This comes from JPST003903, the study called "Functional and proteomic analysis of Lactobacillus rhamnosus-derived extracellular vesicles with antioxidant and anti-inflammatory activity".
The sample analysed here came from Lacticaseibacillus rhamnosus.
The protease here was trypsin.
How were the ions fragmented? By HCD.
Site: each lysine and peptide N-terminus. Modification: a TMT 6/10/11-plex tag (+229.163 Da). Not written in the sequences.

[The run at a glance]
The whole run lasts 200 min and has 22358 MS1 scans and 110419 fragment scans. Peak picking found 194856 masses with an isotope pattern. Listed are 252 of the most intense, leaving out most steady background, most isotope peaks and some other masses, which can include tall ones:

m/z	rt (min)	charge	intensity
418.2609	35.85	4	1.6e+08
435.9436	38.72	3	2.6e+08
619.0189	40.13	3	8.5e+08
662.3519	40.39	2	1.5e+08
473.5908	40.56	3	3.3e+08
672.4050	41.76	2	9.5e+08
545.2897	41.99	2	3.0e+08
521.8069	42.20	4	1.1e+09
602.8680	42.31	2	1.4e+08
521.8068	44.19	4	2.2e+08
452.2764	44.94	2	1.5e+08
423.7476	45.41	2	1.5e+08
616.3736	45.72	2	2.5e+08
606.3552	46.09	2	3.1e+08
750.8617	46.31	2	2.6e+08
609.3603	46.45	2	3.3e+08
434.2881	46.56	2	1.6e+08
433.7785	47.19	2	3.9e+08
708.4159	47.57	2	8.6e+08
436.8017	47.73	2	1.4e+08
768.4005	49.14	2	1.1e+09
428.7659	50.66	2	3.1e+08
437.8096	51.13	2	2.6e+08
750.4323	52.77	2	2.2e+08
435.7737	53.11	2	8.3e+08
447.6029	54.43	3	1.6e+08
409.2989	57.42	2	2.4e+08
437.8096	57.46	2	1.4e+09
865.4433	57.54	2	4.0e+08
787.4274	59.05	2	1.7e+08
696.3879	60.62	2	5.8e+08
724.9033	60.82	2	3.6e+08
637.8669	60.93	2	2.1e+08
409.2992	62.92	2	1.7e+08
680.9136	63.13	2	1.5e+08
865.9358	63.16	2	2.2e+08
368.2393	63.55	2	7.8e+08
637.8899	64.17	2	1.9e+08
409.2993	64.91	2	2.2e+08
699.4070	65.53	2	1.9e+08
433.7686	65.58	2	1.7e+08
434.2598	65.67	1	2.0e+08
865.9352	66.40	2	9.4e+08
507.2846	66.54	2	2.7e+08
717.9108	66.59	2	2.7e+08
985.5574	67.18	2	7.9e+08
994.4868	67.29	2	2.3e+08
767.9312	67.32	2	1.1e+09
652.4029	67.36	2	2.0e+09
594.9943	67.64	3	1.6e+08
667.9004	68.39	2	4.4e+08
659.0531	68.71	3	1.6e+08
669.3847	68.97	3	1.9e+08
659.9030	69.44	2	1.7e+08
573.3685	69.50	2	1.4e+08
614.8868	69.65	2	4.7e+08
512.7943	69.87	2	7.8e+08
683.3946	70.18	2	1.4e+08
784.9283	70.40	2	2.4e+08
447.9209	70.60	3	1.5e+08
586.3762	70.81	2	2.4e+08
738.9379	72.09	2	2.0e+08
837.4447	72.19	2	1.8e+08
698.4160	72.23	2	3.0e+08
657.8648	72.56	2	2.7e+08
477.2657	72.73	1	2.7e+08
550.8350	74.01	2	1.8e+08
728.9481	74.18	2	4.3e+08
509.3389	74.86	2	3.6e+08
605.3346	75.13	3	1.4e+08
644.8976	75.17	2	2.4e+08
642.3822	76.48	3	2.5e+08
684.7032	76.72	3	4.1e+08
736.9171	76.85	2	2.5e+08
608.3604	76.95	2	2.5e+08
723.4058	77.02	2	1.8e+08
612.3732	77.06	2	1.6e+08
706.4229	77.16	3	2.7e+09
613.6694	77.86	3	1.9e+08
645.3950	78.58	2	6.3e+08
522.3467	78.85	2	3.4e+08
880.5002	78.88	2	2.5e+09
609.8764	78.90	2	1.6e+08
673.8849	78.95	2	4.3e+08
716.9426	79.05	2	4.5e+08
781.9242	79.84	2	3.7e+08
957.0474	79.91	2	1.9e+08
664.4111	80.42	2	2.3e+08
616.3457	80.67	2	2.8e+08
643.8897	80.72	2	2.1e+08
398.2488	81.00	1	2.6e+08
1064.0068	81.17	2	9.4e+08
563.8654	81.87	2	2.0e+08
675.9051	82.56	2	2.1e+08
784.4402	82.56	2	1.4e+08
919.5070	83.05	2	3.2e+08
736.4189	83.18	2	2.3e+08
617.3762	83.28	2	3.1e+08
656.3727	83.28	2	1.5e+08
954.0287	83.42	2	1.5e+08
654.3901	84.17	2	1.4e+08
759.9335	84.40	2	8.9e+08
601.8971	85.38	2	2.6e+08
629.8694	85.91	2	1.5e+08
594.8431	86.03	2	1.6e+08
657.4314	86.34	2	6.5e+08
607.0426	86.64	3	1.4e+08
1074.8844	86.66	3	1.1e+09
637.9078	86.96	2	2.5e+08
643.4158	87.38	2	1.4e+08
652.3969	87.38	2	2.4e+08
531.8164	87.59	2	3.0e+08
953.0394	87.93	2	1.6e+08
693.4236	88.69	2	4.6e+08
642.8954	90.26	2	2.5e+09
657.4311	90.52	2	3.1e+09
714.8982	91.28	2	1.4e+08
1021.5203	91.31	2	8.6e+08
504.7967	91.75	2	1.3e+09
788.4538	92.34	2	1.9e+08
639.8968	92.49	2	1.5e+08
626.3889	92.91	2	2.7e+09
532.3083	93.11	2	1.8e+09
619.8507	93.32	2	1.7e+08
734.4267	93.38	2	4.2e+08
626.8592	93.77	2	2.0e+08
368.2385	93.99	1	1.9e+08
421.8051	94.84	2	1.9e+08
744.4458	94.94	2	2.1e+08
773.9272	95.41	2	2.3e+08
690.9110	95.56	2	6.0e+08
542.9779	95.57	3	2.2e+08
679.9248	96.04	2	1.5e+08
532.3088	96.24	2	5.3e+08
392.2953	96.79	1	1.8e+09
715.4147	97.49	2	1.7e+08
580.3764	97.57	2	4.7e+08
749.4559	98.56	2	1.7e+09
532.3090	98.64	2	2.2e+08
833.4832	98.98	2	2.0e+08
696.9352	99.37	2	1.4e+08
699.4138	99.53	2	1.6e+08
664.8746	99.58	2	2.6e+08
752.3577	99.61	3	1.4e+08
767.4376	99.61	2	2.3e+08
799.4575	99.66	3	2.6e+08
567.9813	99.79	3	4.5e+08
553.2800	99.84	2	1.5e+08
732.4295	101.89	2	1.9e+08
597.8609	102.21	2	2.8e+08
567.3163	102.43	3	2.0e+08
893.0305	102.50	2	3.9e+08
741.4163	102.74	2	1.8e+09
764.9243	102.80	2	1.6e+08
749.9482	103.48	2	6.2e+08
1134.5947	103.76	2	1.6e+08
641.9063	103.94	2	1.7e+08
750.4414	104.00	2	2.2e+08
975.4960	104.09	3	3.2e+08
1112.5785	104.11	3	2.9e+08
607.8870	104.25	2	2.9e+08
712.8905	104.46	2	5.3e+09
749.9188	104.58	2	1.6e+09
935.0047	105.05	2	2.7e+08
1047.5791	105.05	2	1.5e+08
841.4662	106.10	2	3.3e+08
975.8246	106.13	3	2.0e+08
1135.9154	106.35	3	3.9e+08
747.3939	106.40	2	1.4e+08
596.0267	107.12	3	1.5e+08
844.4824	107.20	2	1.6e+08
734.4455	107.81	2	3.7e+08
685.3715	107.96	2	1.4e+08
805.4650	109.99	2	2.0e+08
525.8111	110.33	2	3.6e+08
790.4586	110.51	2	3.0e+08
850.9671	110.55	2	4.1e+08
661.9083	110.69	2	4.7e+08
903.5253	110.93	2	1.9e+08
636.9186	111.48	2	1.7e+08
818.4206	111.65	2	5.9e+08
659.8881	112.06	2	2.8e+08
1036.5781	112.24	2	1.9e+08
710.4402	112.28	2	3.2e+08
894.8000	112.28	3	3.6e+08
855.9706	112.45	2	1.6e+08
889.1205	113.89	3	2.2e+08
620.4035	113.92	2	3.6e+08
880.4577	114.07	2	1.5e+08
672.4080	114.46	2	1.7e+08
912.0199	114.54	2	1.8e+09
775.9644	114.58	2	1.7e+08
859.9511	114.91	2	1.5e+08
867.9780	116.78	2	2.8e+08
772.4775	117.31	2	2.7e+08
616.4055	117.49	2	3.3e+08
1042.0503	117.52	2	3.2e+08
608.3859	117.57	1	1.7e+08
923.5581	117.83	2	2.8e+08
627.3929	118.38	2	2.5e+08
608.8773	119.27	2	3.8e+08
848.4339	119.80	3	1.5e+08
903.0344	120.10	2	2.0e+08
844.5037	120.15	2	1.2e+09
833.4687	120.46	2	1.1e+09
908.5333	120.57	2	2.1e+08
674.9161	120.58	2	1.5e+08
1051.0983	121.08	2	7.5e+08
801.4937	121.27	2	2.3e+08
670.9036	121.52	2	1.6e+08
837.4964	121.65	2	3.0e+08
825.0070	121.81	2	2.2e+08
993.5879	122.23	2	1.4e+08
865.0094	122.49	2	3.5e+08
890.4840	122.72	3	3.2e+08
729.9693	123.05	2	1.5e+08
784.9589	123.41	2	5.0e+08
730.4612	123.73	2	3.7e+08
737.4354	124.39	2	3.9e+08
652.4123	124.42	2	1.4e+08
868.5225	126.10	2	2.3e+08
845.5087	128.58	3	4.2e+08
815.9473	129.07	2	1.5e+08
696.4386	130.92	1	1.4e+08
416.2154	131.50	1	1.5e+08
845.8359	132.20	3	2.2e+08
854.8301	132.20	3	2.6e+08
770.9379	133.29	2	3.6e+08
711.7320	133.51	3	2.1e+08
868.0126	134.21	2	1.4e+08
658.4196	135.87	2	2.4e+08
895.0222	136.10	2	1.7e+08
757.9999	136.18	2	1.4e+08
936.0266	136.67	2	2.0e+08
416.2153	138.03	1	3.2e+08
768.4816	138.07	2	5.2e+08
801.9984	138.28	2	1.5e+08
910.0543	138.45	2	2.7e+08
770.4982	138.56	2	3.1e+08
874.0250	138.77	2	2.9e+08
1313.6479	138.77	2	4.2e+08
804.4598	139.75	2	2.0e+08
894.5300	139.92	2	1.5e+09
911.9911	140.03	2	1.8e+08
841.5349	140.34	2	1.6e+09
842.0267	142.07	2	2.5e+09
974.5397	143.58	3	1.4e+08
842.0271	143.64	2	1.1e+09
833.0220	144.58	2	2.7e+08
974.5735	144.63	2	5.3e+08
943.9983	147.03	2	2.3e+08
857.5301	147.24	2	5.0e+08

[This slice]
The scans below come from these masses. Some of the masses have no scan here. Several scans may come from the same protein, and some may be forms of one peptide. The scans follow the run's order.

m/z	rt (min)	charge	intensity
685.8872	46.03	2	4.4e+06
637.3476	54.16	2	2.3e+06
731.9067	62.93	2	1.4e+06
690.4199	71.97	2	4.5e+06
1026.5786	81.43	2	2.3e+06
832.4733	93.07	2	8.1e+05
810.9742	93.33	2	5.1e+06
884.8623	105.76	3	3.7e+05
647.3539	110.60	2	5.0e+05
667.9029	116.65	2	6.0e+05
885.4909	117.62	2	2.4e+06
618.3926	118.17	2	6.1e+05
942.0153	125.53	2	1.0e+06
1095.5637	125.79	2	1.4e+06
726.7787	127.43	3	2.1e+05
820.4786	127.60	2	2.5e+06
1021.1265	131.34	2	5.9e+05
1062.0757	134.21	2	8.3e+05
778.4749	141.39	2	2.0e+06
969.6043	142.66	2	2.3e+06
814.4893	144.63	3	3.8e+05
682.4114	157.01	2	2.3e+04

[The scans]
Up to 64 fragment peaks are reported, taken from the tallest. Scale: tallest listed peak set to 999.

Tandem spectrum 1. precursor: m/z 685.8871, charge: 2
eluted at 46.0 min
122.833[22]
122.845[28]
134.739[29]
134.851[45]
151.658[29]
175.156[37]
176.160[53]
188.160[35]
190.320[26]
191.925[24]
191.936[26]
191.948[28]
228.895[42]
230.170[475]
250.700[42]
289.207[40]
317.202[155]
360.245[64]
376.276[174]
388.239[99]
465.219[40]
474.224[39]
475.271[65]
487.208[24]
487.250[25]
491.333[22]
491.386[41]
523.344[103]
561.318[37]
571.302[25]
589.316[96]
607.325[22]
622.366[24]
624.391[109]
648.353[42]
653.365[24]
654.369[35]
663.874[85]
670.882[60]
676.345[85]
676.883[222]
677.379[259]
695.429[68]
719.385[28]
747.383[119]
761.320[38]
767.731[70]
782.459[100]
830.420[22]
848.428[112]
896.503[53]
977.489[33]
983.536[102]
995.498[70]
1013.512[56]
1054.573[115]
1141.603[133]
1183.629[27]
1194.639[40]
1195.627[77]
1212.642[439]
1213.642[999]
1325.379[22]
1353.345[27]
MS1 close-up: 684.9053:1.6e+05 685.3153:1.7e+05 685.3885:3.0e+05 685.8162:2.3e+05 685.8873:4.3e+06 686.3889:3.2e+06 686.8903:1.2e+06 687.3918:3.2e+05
Suggested sequence: SASNSATFK [0.99]
Source protein: ABC transporter substrate-binding protein (E6L36_12465, A0AB74IGN2)
Annotation:
intact tag 230.17
a1 289.21
b1 317.20
a2 360.25
y1 376.28
b2 388.24
b3 475.27
y2 523.34
a4 561.32
b4-H2O 571.30
b4 589.32
y3 624.39
a5 648.35
b5 676.35
p-H2O²⁺ 676.88
p-NH3²⁺ 677.38
y4 695.43
a6 719.39
b6 747.38
y5 782.46
b7-H2O 830.42
b7 848.43
y6 896.50
b8-H2O 977.49
y7 983.54
b8 995.50
y8 1054.57

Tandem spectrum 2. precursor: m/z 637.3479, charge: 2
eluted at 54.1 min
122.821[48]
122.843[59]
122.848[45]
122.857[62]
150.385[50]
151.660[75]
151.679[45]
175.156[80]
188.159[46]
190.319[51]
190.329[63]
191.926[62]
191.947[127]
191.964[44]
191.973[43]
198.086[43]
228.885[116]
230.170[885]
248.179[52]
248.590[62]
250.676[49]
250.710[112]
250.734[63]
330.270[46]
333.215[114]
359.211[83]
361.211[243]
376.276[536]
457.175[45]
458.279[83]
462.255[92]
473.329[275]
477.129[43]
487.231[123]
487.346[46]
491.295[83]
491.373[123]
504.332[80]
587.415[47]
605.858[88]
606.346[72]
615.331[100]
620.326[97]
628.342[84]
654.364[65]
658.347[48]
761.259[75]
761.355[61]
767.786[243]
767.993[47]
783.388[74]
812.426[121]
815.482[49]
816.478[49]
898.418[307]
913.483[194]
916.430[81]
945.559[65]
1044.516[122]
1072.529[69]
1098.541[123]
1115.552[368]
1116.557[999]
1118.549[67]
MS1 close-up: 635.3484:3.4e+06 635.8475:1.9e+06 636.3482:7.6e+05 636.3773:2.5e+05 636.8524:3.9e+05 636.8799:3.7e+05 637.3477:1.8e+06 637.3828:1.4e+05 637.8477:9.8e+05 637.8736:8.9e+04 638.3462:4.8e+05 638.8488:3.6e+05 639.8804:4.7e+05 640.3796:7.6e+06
Suggested sequence: MTGTYDK [0.99]
Source protein: ABC transporter substrate-binding protein (E6L36_12465, A0AB74IGN2)
Annotation:
intact tag 230.17
a1 333.22
b1 361.21
y1 376.28
b2 462.26
y2 491.30
b4 620.33
p-H2O²⁺ 628.34
y3 654.36
b5 783.39
y5 812.43
b6 898.42
y6 913.48

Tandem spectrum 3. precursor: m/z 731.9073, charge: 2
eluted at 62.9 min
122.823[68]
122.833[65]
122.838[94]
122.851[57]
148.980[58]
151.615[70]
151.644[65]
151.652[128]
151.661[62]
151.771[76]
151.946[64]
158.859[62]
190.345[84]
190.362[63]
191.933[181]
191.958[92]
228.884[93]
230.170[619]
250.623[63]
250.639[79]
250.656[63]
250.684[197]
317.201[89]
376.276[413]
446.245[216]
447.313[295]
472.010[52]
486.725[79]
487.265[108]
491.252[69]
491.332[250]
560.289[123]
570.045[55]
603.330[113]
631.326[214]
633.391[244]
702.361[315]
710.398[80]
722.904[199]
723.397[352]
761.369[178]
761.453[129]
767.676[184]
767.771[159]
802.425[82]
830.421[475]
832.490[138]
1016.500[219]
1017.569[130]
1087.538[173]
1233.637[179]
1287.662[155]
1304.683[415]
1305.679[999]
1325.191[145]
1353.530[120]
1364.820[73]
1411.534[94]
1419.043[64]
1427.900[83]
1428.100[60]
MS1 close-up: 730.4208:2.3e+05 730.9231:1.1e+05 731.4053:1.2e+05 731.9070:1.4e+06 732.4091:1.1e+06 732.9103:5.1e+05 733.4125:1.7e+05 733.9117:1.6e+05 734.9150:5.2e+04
Suggested sequence: SENAAQWAK [0.99]
Source protein: ABC transporter substrate-binding protein (E6L36_12465, A0AB74IGN2)
Annotation:
intact tag 230.17
b1 317.20
y1 376.28
b2 446.25
y2 447.31
b3 560.29
a4 603.33
b4 631.33
y3 633.39
b5 702.36
p-H2O²⁺ 722.90
p-NH3²⁺ 723.40
y4 761.45
a6 802.43
b6 830.42
y5 832.49
b7 1016.50
y7 1017.57
b8 1087.54

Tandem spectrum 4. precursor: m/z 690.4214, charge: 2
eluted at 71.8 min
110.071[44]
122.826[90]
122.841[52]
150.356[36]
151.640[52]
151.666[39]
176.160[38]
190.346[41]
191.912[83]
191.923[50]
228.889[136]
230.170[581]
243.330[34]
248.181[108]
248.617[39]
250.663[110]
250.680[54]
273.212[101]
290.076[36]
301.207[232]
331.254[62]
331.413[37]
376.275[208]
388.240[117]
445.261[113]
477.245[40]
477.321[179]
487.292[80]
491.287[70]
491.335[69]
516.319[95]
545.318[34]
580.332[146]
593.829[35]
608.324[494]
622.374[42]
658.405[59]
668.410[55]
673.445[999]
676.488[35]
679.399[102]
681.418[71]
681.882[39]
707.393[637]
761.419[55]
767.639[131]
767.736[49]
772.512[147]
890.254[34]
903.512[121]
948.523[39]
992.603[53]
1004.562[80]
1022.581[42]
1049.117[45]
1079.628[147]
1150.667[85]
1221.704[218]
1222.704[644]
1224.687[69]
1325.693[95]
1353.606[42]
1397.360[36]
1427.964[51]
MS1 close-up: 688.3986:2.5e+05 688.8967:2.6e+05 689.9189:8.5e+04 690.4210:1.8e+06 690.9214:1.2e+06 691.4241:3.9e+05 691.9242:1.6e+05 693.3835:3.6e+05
Suggested sequence: ASGYVPVTK [0.99]
Source protein: ABC transporter substrate-binding protein (E6L36_12465, A0AB74IGN2)
Annotation:
intact tag 230.17
a1 273.21
b1 301.21
y1 376.28
b2 388.24
b3 445.26
y2 477.32
a4 580.33
b4 608.32
y4 673.45
a5 679.40
p-H2O²⁺ 681.42
b5 707.39
y5 772.51
b7 903.51
y7 992.60
b8 1004.56
y8 1079.63

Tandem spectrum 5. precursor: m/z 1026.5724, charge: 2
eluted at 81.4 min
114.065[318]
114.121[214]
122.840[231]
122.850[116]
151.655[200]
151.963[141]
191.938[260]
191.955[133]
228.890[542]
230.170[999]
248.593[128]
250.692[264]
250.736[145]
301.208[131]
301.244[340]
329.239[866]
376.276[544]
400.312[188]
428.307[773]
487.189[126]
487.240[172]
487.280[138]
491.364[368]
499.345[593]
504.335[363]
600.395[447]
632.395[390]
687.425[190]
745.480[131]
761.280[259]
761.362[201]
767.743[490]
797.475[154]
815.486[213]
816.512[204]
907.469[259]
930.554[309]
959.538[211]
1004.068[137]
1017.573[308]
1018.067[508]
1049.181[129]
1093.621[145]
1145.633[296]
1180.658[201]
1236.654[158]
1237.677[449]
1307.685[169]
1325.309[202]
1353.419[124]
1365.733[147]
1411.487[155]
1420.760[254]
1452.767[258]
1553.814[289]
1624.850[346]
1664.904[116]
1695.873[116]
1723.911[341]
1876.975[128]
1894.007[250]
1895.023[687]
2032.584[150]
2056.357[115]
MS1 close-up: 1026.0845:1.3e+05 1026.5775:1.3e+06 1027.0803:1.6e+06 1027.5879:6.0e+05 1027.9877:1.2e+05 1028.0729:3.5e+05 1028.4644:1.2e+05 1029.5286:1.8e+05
Suggested sequence: VVATSQGSYNALQQK [0.90]
Source protein: ABC transporter substrate-binding protein (E6L36_12465, A0AB74IGN2)
Annotation:
intact tag 230.17
a1 301.24
b1 329.24
y1 376.28
a2 400.31
b2 428.31
b3 499.35
y2 504.34
b4 600.40
y3 632.40
b5 687.43
y4 745.48
b6-H2O 797.48
b6 815.49
y5 816.51
y6 930.55
b8 959.54
p-H2O²⁺ 1017.57
p-NH3²⁺ 1018.07
y7 1093.62
y8 1180.66
b10 1236.65
y9 1237.68
b11 1307.69
y10 1365.73
b12 1420.76
y11 1452.77
y12 1553.81
y13 1624.85
y14 1723.91

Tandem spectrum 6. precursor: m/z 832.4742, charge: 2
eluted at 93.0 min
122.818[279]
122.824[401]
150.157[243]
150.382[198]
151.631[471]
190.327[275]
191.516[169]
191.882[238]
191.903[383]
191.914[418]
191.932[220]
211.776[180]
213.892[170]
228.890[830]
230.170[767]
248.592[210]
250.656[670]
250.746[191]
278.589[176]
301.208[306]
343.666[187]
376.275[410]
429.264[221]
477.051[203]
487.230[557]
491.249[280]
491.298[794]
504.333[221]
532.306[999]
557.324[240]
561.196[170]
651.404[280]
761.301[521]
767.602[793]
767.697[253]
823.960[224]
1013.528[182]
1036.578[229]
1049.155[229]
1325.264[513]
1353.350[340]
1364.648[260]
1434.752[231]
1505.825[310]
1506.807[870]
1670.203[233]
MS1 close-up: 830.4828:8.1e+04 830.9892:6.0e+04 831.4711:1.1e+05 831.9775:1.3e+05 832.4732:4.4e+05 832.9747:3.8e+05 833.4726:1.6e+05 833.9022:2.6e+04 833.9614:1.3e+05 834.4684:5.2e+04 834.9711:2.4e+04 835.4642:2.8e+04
Suggested sequence: AQQAGAWAFQK [0.90]
Source protein: ABC transporter substrate-binding protein (E6L36_12465, A0AB74IGN2)
Annotation:
intact tag 230.17
b1 301.21
y1 376.28
b2 429.26
y2 504.33
b3 557.32
y3 651.40
p-NH3²⁺ 823.96
b8 1013.53
y7 1036.58

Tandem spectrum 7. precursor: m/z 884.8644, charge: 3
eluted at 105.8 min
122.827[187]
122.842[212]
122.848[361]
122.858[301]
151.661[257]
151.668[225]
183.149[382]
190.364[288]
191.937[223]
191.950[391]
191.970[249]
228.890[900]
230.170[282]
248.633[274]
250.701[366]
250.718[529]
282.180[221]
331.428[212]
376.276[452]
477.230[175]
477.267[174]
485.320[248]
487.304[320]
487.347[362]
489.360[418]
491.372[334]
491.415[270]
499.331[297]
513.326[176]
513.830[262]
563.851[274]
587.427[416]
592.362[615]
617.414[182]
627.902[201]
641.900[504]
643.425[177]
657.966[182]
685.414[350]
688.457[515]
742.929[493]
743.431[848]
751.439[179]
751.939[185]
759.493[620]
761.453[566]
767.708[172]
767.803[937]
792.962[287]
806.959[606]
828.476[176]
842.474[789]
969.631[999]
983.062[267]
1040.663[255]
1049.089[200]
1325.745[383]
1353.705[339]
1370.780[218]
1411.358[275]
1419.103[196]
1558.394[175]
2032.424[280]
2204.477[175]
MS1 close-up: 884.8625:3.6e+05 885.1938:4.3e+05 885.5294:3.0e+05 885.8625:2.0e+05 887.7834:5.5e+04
Suggested sequence: KPGGNITGVSDQAPIAAQLK [0.99]
Source protein: Peptide ABC transporter substrate-binding protein (CYJ91_00190, A0AAP8LWI7)
Annotation:
intact tag 230.17
API internal 282.18
y1 376.28
y7²⁺ 485.32
y2 489.36
b6²⁺ 513.33
b7²⁺ 563.85
b1 587.43
b8²⁺ 592.36
y3 617.41
b9²⁺ 641.90
b10²⁺ 685.41
y4 688.46
b11²⁺ 742.93
b11²⁺ 13C 743.43
y5 759.49
b12²⁺ 806.96
b13²⁺ 842.47
y7 969.63
b16²⁺ 983.06
y8 1040.66
y11 1370.78

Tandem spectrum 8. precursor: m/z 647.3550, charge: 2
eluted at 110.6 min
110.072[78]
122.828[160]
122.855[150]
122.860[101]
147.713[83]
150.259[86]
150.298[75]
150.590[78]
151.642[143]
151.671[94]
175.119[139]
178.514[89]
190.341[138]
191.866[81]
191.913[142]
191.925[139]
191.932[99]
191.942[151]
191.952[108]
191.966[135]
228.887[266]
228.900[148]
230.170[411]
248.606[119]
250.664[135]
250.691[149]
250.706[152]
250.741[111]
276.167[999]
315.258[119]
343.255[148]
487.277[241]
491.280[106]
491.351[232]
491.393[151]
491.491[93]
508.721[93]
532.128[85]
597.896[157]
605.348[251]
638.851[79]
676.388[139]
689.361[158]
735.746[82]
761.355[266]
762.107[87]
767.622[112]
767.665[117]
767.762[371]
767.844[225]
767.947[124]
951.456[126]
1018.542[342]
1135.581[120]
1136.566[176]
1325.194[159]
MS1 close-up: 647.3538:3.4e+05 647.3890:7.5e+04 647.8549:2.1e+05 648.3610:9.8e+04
Suggested sequence: IFDALNDTR [0.95]
Source protein: Oxaloacetate decarboxylase alpha chain (oadA, A0A1L7B4X7)
Annotation:
y1 175.12
intact tag 230.17
y2 276.17
a1 315.26
b1 343.26
b3 605.35
b4 676.39
y6 689.36
y8 951.46
b7 1018.54

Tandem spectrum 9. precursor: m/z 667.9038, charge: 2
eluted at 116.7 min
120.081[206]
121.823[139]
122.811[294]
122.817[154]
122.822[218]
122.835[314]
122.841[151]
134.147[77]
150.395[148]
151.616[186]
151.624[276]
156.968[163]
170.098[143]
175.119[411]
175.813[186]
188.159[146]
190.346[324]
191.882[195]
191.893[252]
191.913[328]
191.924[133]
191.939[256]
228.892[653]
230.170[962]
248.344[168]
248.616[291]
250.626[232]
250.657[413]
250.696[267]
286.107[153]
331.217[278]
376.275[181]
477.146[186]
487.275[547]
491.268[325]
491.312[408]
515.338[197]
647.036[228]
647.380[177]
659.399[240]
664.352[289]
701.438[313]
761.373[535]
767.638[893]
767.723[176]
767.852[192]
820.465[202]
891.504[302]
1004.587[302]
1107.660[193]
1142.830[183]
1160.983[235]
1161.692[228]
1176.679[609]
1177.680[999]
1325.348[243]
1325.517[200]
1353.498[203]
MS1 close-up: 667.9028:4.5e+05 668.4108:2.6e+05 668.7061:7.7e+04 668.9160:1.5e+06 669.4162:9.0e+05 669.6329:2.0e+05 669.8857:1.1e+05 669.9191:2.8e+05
Suggested sequence: TLAVSFAQLR [0.80]; other [0.20]
Source protein: Metallophosphoesterase (CYJ91_07965, A0AAP8IZR2), if the peptide is right
Annotation:
immonium F 120.08
y1 175.12
intact tag 230.17
b1 331.22
b3 515.34
b5 701.44
y7 820.47
y8 891.50
y9 1004.59

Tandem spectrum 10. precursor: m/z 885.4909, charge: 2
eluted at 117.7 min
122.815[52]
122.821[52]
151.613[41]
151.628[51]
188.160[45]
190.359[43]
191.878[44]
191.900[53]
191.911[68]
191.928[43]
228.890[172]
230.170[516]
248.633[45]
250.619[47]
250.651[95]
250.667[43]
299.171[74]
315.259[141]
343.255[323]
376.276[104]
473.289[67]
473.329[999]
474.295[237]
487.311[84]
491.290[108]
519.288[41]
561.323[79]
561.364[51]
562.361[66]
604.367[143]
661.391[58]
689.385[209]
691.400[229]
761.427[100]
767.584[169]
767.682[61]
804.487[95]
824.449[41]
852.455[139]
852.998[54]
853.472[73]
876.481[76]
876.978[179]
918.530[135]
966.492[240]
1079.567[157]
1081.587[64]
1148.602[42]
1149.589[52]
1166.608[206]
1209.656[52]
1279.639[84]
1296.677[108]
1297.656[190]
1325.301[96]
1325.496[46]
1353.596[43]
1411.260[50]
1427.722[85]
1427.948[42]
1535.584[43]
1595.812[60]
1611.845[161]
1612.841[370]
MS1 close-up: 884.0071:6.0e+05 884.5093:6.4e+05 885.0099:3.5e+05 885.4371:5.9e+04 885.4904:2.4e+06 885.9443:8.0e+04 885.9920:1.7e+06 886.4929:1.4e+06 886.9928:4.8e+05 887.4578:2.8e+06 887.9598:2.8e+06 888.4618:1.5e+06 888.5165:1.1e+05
Suggested sequence: LMSQYNISMPK [0.99]
Source protein: ABC transporter substrate-binding protein (E6L36_12465, A0AB74IGN2)
Annotation:
intact tag 230.17
a1 315.26
b1 343.26
y1 376.28
y2 473.33
b2 474.30
b3 561.32
y3 604.37
a4 661.39
b4 689.39
y4 691.40
y5 804.49
a5 824.45
b5 852.46
p-H2O²⁺ 876.48
p-NH3²⁺ 876.98
y6 918.53
b6 966.49
b7 1079.57
y7 1081.59
b8-H2O 1148.60
b8-NH3 1149.59
b8 1166.61
y8 1209.66
b9-H2O 1279.64
y9 1296.68
b9 1297.66
y10 1427.72

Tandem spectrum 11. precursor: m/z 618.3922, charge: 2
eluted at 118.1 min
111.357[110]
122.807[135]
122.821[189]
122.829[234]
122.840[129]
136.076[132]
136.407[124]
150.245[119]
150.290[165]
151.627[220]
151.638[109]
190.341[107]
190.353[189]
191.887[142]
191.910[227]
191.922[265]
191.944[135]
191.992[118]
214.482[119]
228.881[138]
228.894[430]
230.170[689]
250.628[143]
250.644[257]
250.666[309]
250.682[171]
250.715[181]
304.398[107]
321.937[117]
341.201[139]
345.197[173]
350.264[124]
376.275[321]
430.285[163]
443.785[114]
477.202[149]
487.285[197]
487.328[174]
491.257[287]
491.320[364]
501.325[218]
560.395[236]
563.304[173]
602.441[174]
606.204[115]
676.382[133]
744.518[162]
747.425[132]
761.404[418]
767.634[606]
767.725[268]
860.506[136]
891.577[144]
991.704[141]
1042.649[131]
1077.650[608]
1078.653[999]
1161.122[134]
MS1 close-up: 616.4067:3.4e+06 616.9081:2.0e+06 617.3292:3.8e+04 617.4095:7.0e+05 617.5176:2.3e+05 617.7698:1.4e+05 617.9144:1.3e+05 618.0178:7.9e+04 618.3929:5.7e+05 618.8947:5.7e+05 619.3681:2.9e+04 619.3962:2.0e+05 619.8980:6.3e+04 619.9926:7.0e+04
Suggested sequence: DFALALK [0.90]
Source protein: Metallophosphoesterase (CYJ91_07965, A0AAP8IZR2)
Annotation:
intact tag 230.17
b1 345.20
y1 376.28
y3 560.40
b3 563.30
b4 676.38
y5 744.52
b5 747.43
b6 860.51
y6 891.58

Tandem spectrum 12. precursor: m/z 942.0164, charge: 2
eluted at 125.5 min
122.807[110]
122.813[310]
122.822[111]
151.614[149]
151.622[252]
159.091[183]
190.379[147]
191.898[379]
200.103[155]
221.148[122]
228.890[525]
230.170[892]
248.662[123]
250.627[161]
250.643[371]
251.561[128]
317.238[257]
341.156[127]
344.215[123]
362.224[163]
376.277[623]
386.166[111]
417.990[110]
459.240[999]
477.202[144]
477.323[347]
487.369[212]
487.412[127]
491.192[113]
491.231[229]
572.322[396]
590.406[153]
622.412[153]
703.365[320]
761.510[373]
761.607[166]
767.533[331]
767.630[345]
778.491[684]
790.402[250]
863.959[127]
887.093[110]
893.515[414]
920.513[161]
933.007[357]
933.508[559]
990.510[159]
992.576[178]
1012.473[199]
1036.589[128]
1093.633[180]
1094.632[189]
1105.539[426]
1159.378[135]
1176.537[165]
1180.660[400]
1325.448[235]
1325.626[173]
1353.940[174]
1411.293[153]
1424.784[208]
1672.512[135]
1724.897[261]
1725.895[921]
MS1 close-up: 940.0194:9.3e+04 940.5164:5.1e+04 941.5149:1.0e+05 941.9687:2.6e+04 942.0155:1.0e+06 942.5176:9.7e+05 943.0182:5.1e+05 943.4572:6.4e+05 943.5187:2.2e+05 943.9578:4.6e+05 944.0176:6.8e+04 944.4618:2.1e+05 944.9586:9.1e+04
Suggested sequence: NDLMSTVDSTLTK [0.99]
Source protein: ABC transporter substrate-binding protein (E6L36_12465, A0AB74IGN2)
Annotation:
intact tag 230.17
b1 344.22
y1 376.28
b2 459.24
y2 477.32
b3 572.32
y3 590.41
b4 703.37
y5 778.49
b5 790.40
y6 893.52
p-H2O²⁺ 933.01
p-NH3²⁺ 933.51
b7 990.51
y7 992.58
y8 1093.63
y8 13C 1094.63
b8 1105.54
y9 1180.66
y11 1424.78

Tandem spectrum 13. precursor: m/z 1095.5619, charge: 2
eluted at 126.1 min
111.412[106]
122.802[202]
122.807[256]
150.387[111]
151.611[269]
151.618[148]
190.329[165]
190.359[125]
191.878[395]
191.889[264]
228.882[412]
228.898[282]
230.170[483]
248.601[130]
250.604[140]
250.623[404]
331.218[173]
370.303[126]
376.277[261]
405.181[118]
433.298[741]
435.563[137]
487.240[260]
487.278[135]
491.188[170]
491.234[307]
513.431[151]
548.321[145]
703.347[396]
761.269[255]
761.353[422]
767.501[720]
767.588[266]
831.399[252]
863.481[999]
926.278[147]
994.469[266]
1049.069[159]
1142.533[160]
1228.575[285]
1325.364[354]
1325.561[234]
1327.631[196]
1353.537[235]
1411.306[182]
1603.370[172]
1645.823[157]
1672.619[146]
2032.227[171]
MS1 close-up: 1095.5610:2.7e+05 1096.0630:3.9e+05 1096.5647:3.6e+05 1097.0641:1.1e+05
Suggested sequence: TAGEDQYFSVPFAN[Deamidated]GK [0.90]
Source protein: ABC transporter substrate-binding protein (E6L36_12465, A0AB74IGN2)
Annotation:
intact tag 230.17
b1 331.22
y1 376.28
y2 433.30
y3 548.32
b5 703.35
b6 831.40
y6 863.48
b7 994.47
b9 1228.58
b10 1327.63

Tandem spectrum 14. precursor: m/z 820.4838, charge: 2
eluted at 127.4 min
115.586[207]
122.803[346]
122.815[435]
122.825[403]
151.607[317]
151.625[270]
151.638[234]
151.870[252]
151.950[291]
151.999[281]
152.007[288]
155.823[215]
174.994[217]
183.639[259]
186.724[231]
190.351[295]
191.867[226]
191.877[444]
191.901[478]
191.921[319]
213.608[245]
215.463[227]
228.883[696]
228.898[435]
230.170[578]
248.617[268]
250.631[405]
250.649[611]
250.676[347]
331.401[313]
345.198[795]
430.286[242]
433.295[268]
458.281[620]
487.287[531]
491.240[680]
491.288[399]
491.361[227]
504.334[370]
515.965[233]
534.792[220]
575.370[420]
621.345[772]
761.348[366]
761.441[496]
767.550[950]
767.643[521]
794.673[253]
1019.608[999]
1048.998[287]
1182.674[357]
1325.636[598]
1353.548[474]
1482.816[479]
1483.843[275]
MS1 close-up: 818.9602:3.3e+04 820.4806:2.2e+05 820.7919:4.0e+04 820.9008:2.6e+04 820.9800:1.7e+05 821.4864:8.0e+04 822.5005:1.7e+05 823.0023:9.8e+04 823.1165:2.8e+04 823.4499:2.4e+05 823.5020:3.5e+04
Suggested sequence: DIYPSFLAAGK [0.70]; other [0.30]
Source protein: ABC transporter substrate-binding protein (E6L36_12465, A0AB74IGN2), if the peptide is right
Annotation:
intact tag 230.17
b1 345.20
a2 430.29
y2 433.30
b2 458.28
y3 504.33
y4 575.37
b3 621.35
y8 1019.61
y9 1182.67

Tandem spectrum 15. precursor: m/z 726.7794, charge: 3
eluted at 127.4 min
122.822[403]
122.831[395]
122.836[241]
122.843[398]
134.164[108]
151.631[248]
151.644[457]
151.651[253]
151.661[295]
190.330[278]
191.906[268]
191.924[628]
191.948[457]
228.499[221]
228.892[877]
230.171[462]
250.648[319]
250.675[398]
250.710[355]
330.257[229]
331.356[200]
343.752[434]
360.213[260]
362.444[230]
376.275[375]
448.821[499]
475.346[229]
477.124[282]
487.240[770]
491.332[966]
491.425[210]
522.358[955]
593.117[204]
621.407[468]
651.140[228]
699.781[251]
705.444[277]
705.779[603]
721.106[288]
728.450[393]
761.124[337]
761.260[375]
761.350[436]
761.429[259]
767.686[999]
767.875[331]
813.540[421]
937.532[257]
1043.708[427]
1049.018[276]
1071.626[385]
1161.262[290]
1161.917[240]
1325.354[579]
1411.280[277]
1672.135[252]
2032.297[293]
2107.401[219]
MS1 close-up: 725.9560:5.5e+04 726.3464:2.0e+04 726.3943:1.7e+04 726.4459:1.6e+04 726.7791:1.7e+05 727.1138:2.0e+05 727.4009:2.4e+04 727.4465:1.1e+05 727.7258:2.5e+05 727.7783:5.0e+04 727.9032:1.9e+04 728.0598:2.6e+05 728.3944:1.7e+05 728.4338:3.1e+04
Suggested sequence: KVPIFPTVDTM[Oxidation]VK [0.99]
Source protein: Peptide ABC transporter substrate-binding protein (CYJ91_00190, A0AAP8LWI7)
Annotation:
intact tag 230.17
b2²⁺ 343.75
y1 376.28
b4²⁺ 448.82
y2 475.35
b5²⁺ 522.36
b7²⁺ 621.41
p-CH4SO³⁺ 705.44
p-CH4SO³⁺ 13C 705.78
p-NH3³⁺ 721.11
b9²⁺ 728.45
y6 937.53
b5 1043.71
y8-CH4SO 1071.63

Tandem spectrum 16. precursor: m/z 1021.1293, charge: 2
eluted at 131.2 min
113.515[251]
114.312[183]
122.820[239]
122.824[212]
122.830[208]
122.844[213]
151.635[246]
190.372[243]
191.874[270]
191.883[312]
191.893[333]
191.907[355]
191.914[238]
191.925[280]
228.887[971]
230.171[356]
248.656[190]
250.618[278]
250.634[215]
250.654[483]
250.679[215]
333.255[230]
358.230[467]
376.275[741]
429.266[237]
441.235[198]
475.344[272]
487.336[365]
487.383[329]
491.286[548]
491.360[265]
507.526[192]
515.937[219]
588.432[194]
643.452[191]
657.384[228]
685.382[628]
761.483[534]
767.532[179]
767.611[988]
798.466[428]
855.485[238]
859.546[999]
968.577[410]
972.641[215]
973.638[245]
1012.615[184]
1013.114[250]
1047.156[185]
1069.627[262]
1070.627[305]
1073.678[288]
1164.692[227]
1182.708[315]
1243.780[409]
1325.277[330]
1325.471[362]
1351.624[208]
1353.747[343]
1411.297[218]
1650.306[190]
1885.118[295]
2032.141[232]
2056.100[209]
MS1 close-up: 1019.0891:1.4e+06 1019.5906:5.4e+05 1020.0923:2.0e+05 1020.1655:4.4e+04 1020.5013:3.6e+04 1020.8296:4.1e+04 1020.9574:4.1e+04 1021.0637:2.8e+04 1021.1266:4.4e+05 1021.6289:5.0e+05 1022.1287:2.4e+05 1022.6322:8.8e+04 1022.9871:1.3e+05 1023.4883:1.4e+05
Suggested sequence: QAQQLGITLPSSLVK [0.99]
Source protein: Peptide ABC transporter substrate-binding protein (CYJ91_00190, A0AAP8LWI7)
Annotation:
intact tag 230.17
b1 358.23
y1 376.28
b2 429.27
y2 475.34
y3 588.43
a4 657.38
b4 685.38
b5 798.47
b6 855.49
y6 859.55
b7 968.58
y7 972.64
y7 13C 973.64
p-NH3²⁺ 1012.62
p-NH3²⁺ 13C 1013.11
b8 1069.63
b8 13C 1070.63
y8 1073.68
b9-H2O 1164.69
b9 1182.71
y10 1243.78

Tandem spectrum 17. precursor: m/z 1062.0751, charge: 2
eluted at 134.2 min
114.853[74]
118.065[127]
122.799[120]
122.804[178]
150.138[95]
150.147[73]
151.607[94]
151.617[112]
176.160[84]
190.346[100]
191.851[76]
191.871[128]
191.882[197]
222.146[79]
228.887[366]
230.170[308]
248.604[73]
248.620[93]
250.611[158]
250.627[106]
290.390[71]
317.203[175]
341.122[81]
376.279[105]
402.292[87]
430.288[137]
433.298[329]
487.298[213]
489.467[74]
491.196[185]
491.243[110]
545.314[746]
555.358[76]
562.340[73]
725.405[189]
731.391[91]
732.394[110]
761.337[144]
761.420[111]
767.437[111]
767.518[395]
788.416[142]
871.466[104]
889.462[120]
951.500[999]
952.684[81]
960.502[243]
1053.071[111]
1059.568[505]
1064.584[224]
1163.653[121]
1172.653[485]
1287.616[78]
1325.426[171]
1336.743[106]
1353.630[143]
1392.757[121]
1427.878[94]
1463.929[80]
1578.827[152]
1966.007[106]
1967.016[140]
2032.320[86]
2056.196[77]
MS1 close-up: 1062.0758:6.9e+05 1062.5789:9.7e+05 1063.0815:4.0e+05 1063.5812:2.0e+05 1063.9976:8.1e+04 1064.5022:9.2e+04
Suggested sequence: SLDWGTAVIPEYEGK [0.99]
Source protein: ABC transporter substrate-binding protein (E6L36_12465, A0AB74IGN2)
Annotation:
intact tag 230.17
b1 317.20
y1 376.28
a2 402.29
b2 430.29
y2 433.30
b3 545.31
y3 562.34
y4 725.41
b4 731.39
b5 788.42
b6 889.46
y6 951.50
b7 960.50
p-H2O²⁺ 1053.07
b8 1059.57
y7 1064.58
y8 1163.65
b9 1172.65
y11 1392.76
y12 1578.83

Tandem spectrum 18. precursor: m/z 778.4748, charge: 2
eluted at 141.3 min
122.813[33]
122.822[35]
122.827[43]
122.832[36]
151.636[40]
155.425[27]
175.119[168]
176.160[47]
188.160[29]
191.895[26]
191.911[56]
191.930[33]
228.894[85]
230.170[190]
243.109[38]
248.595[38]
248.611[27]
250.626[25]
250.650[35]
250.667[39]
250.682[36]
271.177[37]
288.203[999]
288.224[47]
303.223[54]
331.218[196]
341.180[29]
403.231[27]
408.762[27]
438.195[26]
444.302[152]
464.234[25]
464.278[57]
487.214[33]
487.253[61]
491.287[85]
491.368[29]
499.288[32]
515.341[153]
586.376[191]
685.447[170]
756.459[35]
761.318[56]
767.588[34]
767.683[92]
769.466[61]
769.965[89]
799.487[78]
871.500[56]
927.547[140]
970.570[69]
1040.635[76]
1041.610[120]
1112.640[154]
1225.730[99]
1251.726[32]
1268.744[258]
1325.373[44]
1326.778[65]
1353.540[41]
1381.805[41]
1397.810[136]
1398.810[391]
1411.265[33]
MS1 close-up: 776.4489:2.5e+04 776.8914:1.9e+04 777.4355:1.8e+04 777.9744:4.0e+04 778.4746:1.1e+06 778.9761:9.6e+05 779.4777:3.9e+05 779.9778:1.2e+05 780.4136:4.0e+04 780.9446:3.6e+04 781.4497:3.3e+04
Suggested sequence: TLAAVNQILDLR [0.99]
Source protein: ABC transporter substrate-binding protein (E6L36_12465, A0AB74IGN2)
Annotation:
y1 175.12
intact tag 230.17
NQ internal 243.11
y2-NH3 271.18
y2 288.20
a1 303.22
b1 331.22
y3 403.23
b2 444.30
y4-NH3 499.29
b3 515.34
b4 586.38
b5 685.45
p-H2O²⁺ 769.47
p-NH3²⁺ 769.97
b6 799.49
y7 871.50
b7 927.55
y8 970.57
b8 1040.64
y9 1041.61
y10 1112.64
y11 1225.73
b10-NH3 1251.73
b10 1268.74

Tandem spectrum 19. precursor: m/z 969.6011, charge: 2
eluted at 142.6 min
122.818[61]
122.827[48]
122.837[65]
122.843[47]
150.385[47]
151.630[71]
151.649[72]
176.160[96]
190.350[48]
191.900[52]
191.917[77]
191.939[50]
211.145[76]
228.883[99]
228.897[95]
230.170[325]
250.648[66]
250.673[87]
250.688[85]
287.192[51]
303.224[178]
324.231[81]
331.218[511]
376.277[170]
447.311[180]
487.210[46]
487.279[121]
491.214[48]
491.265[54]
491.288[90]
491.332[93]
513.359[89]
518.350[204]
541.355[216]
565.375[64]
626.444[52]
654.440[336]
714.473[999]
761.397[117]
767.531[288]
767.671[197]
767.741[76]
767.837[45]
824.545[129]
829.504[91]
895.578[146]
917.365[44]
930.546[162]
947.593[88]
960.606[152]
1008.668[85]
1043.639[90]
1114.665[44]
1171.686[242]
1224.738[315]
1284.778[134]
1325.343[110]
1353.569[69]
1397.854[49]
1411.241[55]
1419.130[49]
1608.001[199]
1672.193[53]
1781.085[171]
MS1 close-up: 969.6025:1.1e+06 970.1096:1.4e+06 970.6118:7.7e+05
Suggested sequence: TPIILGAITDPVAAK [0.90]
Source protein: Peptide ABC transporter substrate-binding protein (CYJ91_00190, A0AAP8LWI7)
Annotation:
PI internal 211.15
intact tag 230.17
a1 303.22
PII internal 324.23
b1 331.22
y1 376.28
y2 447.31
a3 513.36
y3 518.35
b3 541.36
PIILGA internal 565.38
a4 626.44
b4 654.44
y5 714.47
b5 767.53
b6 824.55
y6 829.50
b7 895.58
y7 930.55
p-H2O²⁺ 960.61
b8 1008.67
y8 1043.64
y9 1114.67
y10 1171.69
b10 1224.74
y11 1284.78
y12 1397.85
y14 1608.00

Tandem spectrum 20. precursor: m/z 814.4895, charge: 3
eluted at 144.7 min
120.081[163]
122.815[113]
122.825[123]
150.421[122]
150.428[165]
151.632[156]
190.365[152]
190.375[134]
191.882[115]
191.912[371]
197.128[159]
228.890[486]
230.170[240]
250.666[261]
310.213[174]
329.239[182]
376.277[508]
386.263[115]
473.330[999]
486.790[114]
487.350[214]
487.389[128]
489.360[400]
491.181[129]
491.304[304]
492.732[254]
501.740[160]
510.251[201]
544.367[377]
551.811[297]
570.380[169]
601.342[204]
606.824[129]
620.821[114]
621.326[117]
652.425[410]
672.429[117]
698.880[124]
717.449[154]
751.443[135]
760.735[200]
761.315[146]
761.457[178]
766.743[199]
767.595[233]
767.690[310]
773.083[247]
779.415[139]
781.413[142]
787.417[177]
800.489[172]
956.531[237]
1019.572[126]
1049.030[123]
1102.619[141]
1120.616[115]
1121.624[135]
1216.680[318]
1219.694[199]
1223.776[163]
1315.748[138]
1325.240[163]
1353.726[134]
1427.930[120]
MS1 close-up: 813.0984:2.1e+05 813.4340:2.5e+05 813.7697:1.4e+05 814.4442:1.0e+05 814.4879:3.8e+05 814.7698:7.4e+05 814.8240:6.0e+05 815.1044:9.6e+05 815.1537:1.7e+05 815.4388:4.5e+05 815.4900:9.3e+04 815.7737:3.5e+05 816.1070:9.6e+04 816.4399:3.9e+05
Suggested sequence: AVFGIGSSATVPVLLQQAPK [0.90]
Source protein: ABC transporter substrate-binding protein (E6L36_12465, A0AB74IGN2)
Annotation:
immonium F 120.08
intact tag 230.17
PVL internal 310.21
y1 376.28
y2 473.33
y3 544.37
y4 672.43
b5 717.45
y5 800.49
b9 1019.57
b10-H2O 1102.62
b10 1120.62
b10 13C 1121.62
b11 1219.69

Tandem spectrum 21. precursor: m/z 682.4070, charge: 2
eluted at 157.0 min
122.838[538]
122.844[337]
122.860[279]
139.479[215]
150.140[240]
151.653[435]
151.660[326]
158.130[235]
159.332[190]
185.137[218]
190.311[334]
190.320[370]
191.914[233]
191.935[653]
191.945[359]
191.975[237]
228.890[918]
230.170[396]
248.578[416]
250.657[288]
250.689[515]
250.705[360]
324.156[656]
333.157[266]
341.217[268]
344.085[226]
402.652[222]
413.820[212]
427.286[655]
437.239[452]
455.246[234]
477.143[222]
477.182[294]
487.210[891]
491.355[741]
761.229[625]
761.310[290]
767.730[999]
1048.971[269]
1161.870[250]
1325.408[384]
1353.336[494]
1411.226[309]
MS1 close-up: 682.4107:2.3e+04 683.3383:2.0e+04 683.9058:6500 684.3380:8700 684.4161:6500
Suggested sequence: unidentified

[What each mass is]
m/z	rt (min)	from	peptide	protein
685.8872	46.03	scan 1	SASNSATFK	ABC transporter substrate-binding protein (A0AB74IGN2)
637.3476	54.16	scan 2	MTGTYDK	ABC transporter substrate-binding protein (A0AB74IGN2)
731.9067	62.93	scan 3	SENAAQWAK	ABC transporter substrate-binding protein (A0AB74IGN2)
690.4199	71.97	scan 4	ASGYVPVTK	ABC transporter substrate-binding protein (A0AB74IGN2)
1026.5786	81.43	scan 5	VVATSQGSYNALQQK	ABC transporter substrate-binding protein (A0AB74IGN2)
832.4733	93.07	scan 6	AQQAGAWAFQK	ABC transporter substrate-binding protein (A0AB74IGN2)
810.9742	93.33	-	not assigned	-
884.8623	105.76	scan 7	KPGGNITGVSDQAPIAAQLK	Peptide ABC transporter substrate-binding protein (A0AAP8LWI7)
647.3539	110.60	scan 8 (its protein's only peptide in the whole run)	IFDALNDTR	oadA (rests on one peptide)
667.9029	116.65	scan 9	TLAVSFAQLR (uncertain)	Metallophosphoesterase (A0AAP8IZR2), if the peptide is right
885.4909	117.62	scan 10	LMSQYNISMPK	ABC transporter substrate-binding protein (A0AB74IGN2)
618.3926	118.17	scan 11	DFALALK	Metallophosphoesterase (A0AAP8IZR2)
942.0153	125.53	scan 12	NDLMSTVDSTLTK	ABC transporter substrate-binding protein (A0AB74IGN2)
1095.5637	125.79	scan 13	TAGEDQYFSVPFAN[Deamidated]GK	ABC transporter substrate-binding protein (A0AB74IGN2)
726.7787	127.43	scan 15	KVPIFPTVDTM[Oxidation]VK	Peptide ABC transporter substrate-binding protein (A0AAP8LWI7)
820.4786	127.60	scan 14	DIYPSFLAAGK (uncertain)	ABC transporter substrate-binding protein (A0AB74IGN2), if the peptide is right
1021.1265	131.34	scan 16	QAQQLGITLPSSLVK	Peptide ABC transporter substrate-binding protein (A0AAP8LWI7)
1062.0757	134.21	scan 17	SLDWGTAVIPEYEGK	ABC transporter substrate-binding protein (A0AB74IGN2)
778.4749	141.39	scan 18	TLAAVNQILDLR	ABC transporter substrate-binding protein (A0AB74IGN2)
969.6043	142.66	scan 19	TPIILGAITDPVAAK	Peptide ABC transporter substrate-binding protein (A0AAP8LWI7)
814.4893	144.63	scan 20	AVFGIGSSATVPVLLQQAPK	ABC transporter substrate-binding protein (A0AB74IGN2)
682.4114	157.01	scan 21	not assigned	-

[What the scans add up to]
- Scans 1, 2, 3, 4, 5, 6, 10, 12, 13, 17, 18 and 20: 12 peptides of ABC transporter substrate-binding protein (E6L36_12465, A0AB74IGN2). These scans cover residues 46-52, 70-84, 168-178, 233-244, 251-301, 320-330, 335-361 and 394-406 of its 429 residues. Scan 14 may belong here too.
- Scans 7, 15, 16 and 19: 4 peptides of Peptide ABC transporter substrate-binding protein (CYJ91_00190, A0AAP8LWI7). These scans cover residues 115-129, 136-155, 244-256 and 307-321 of its 331 residues.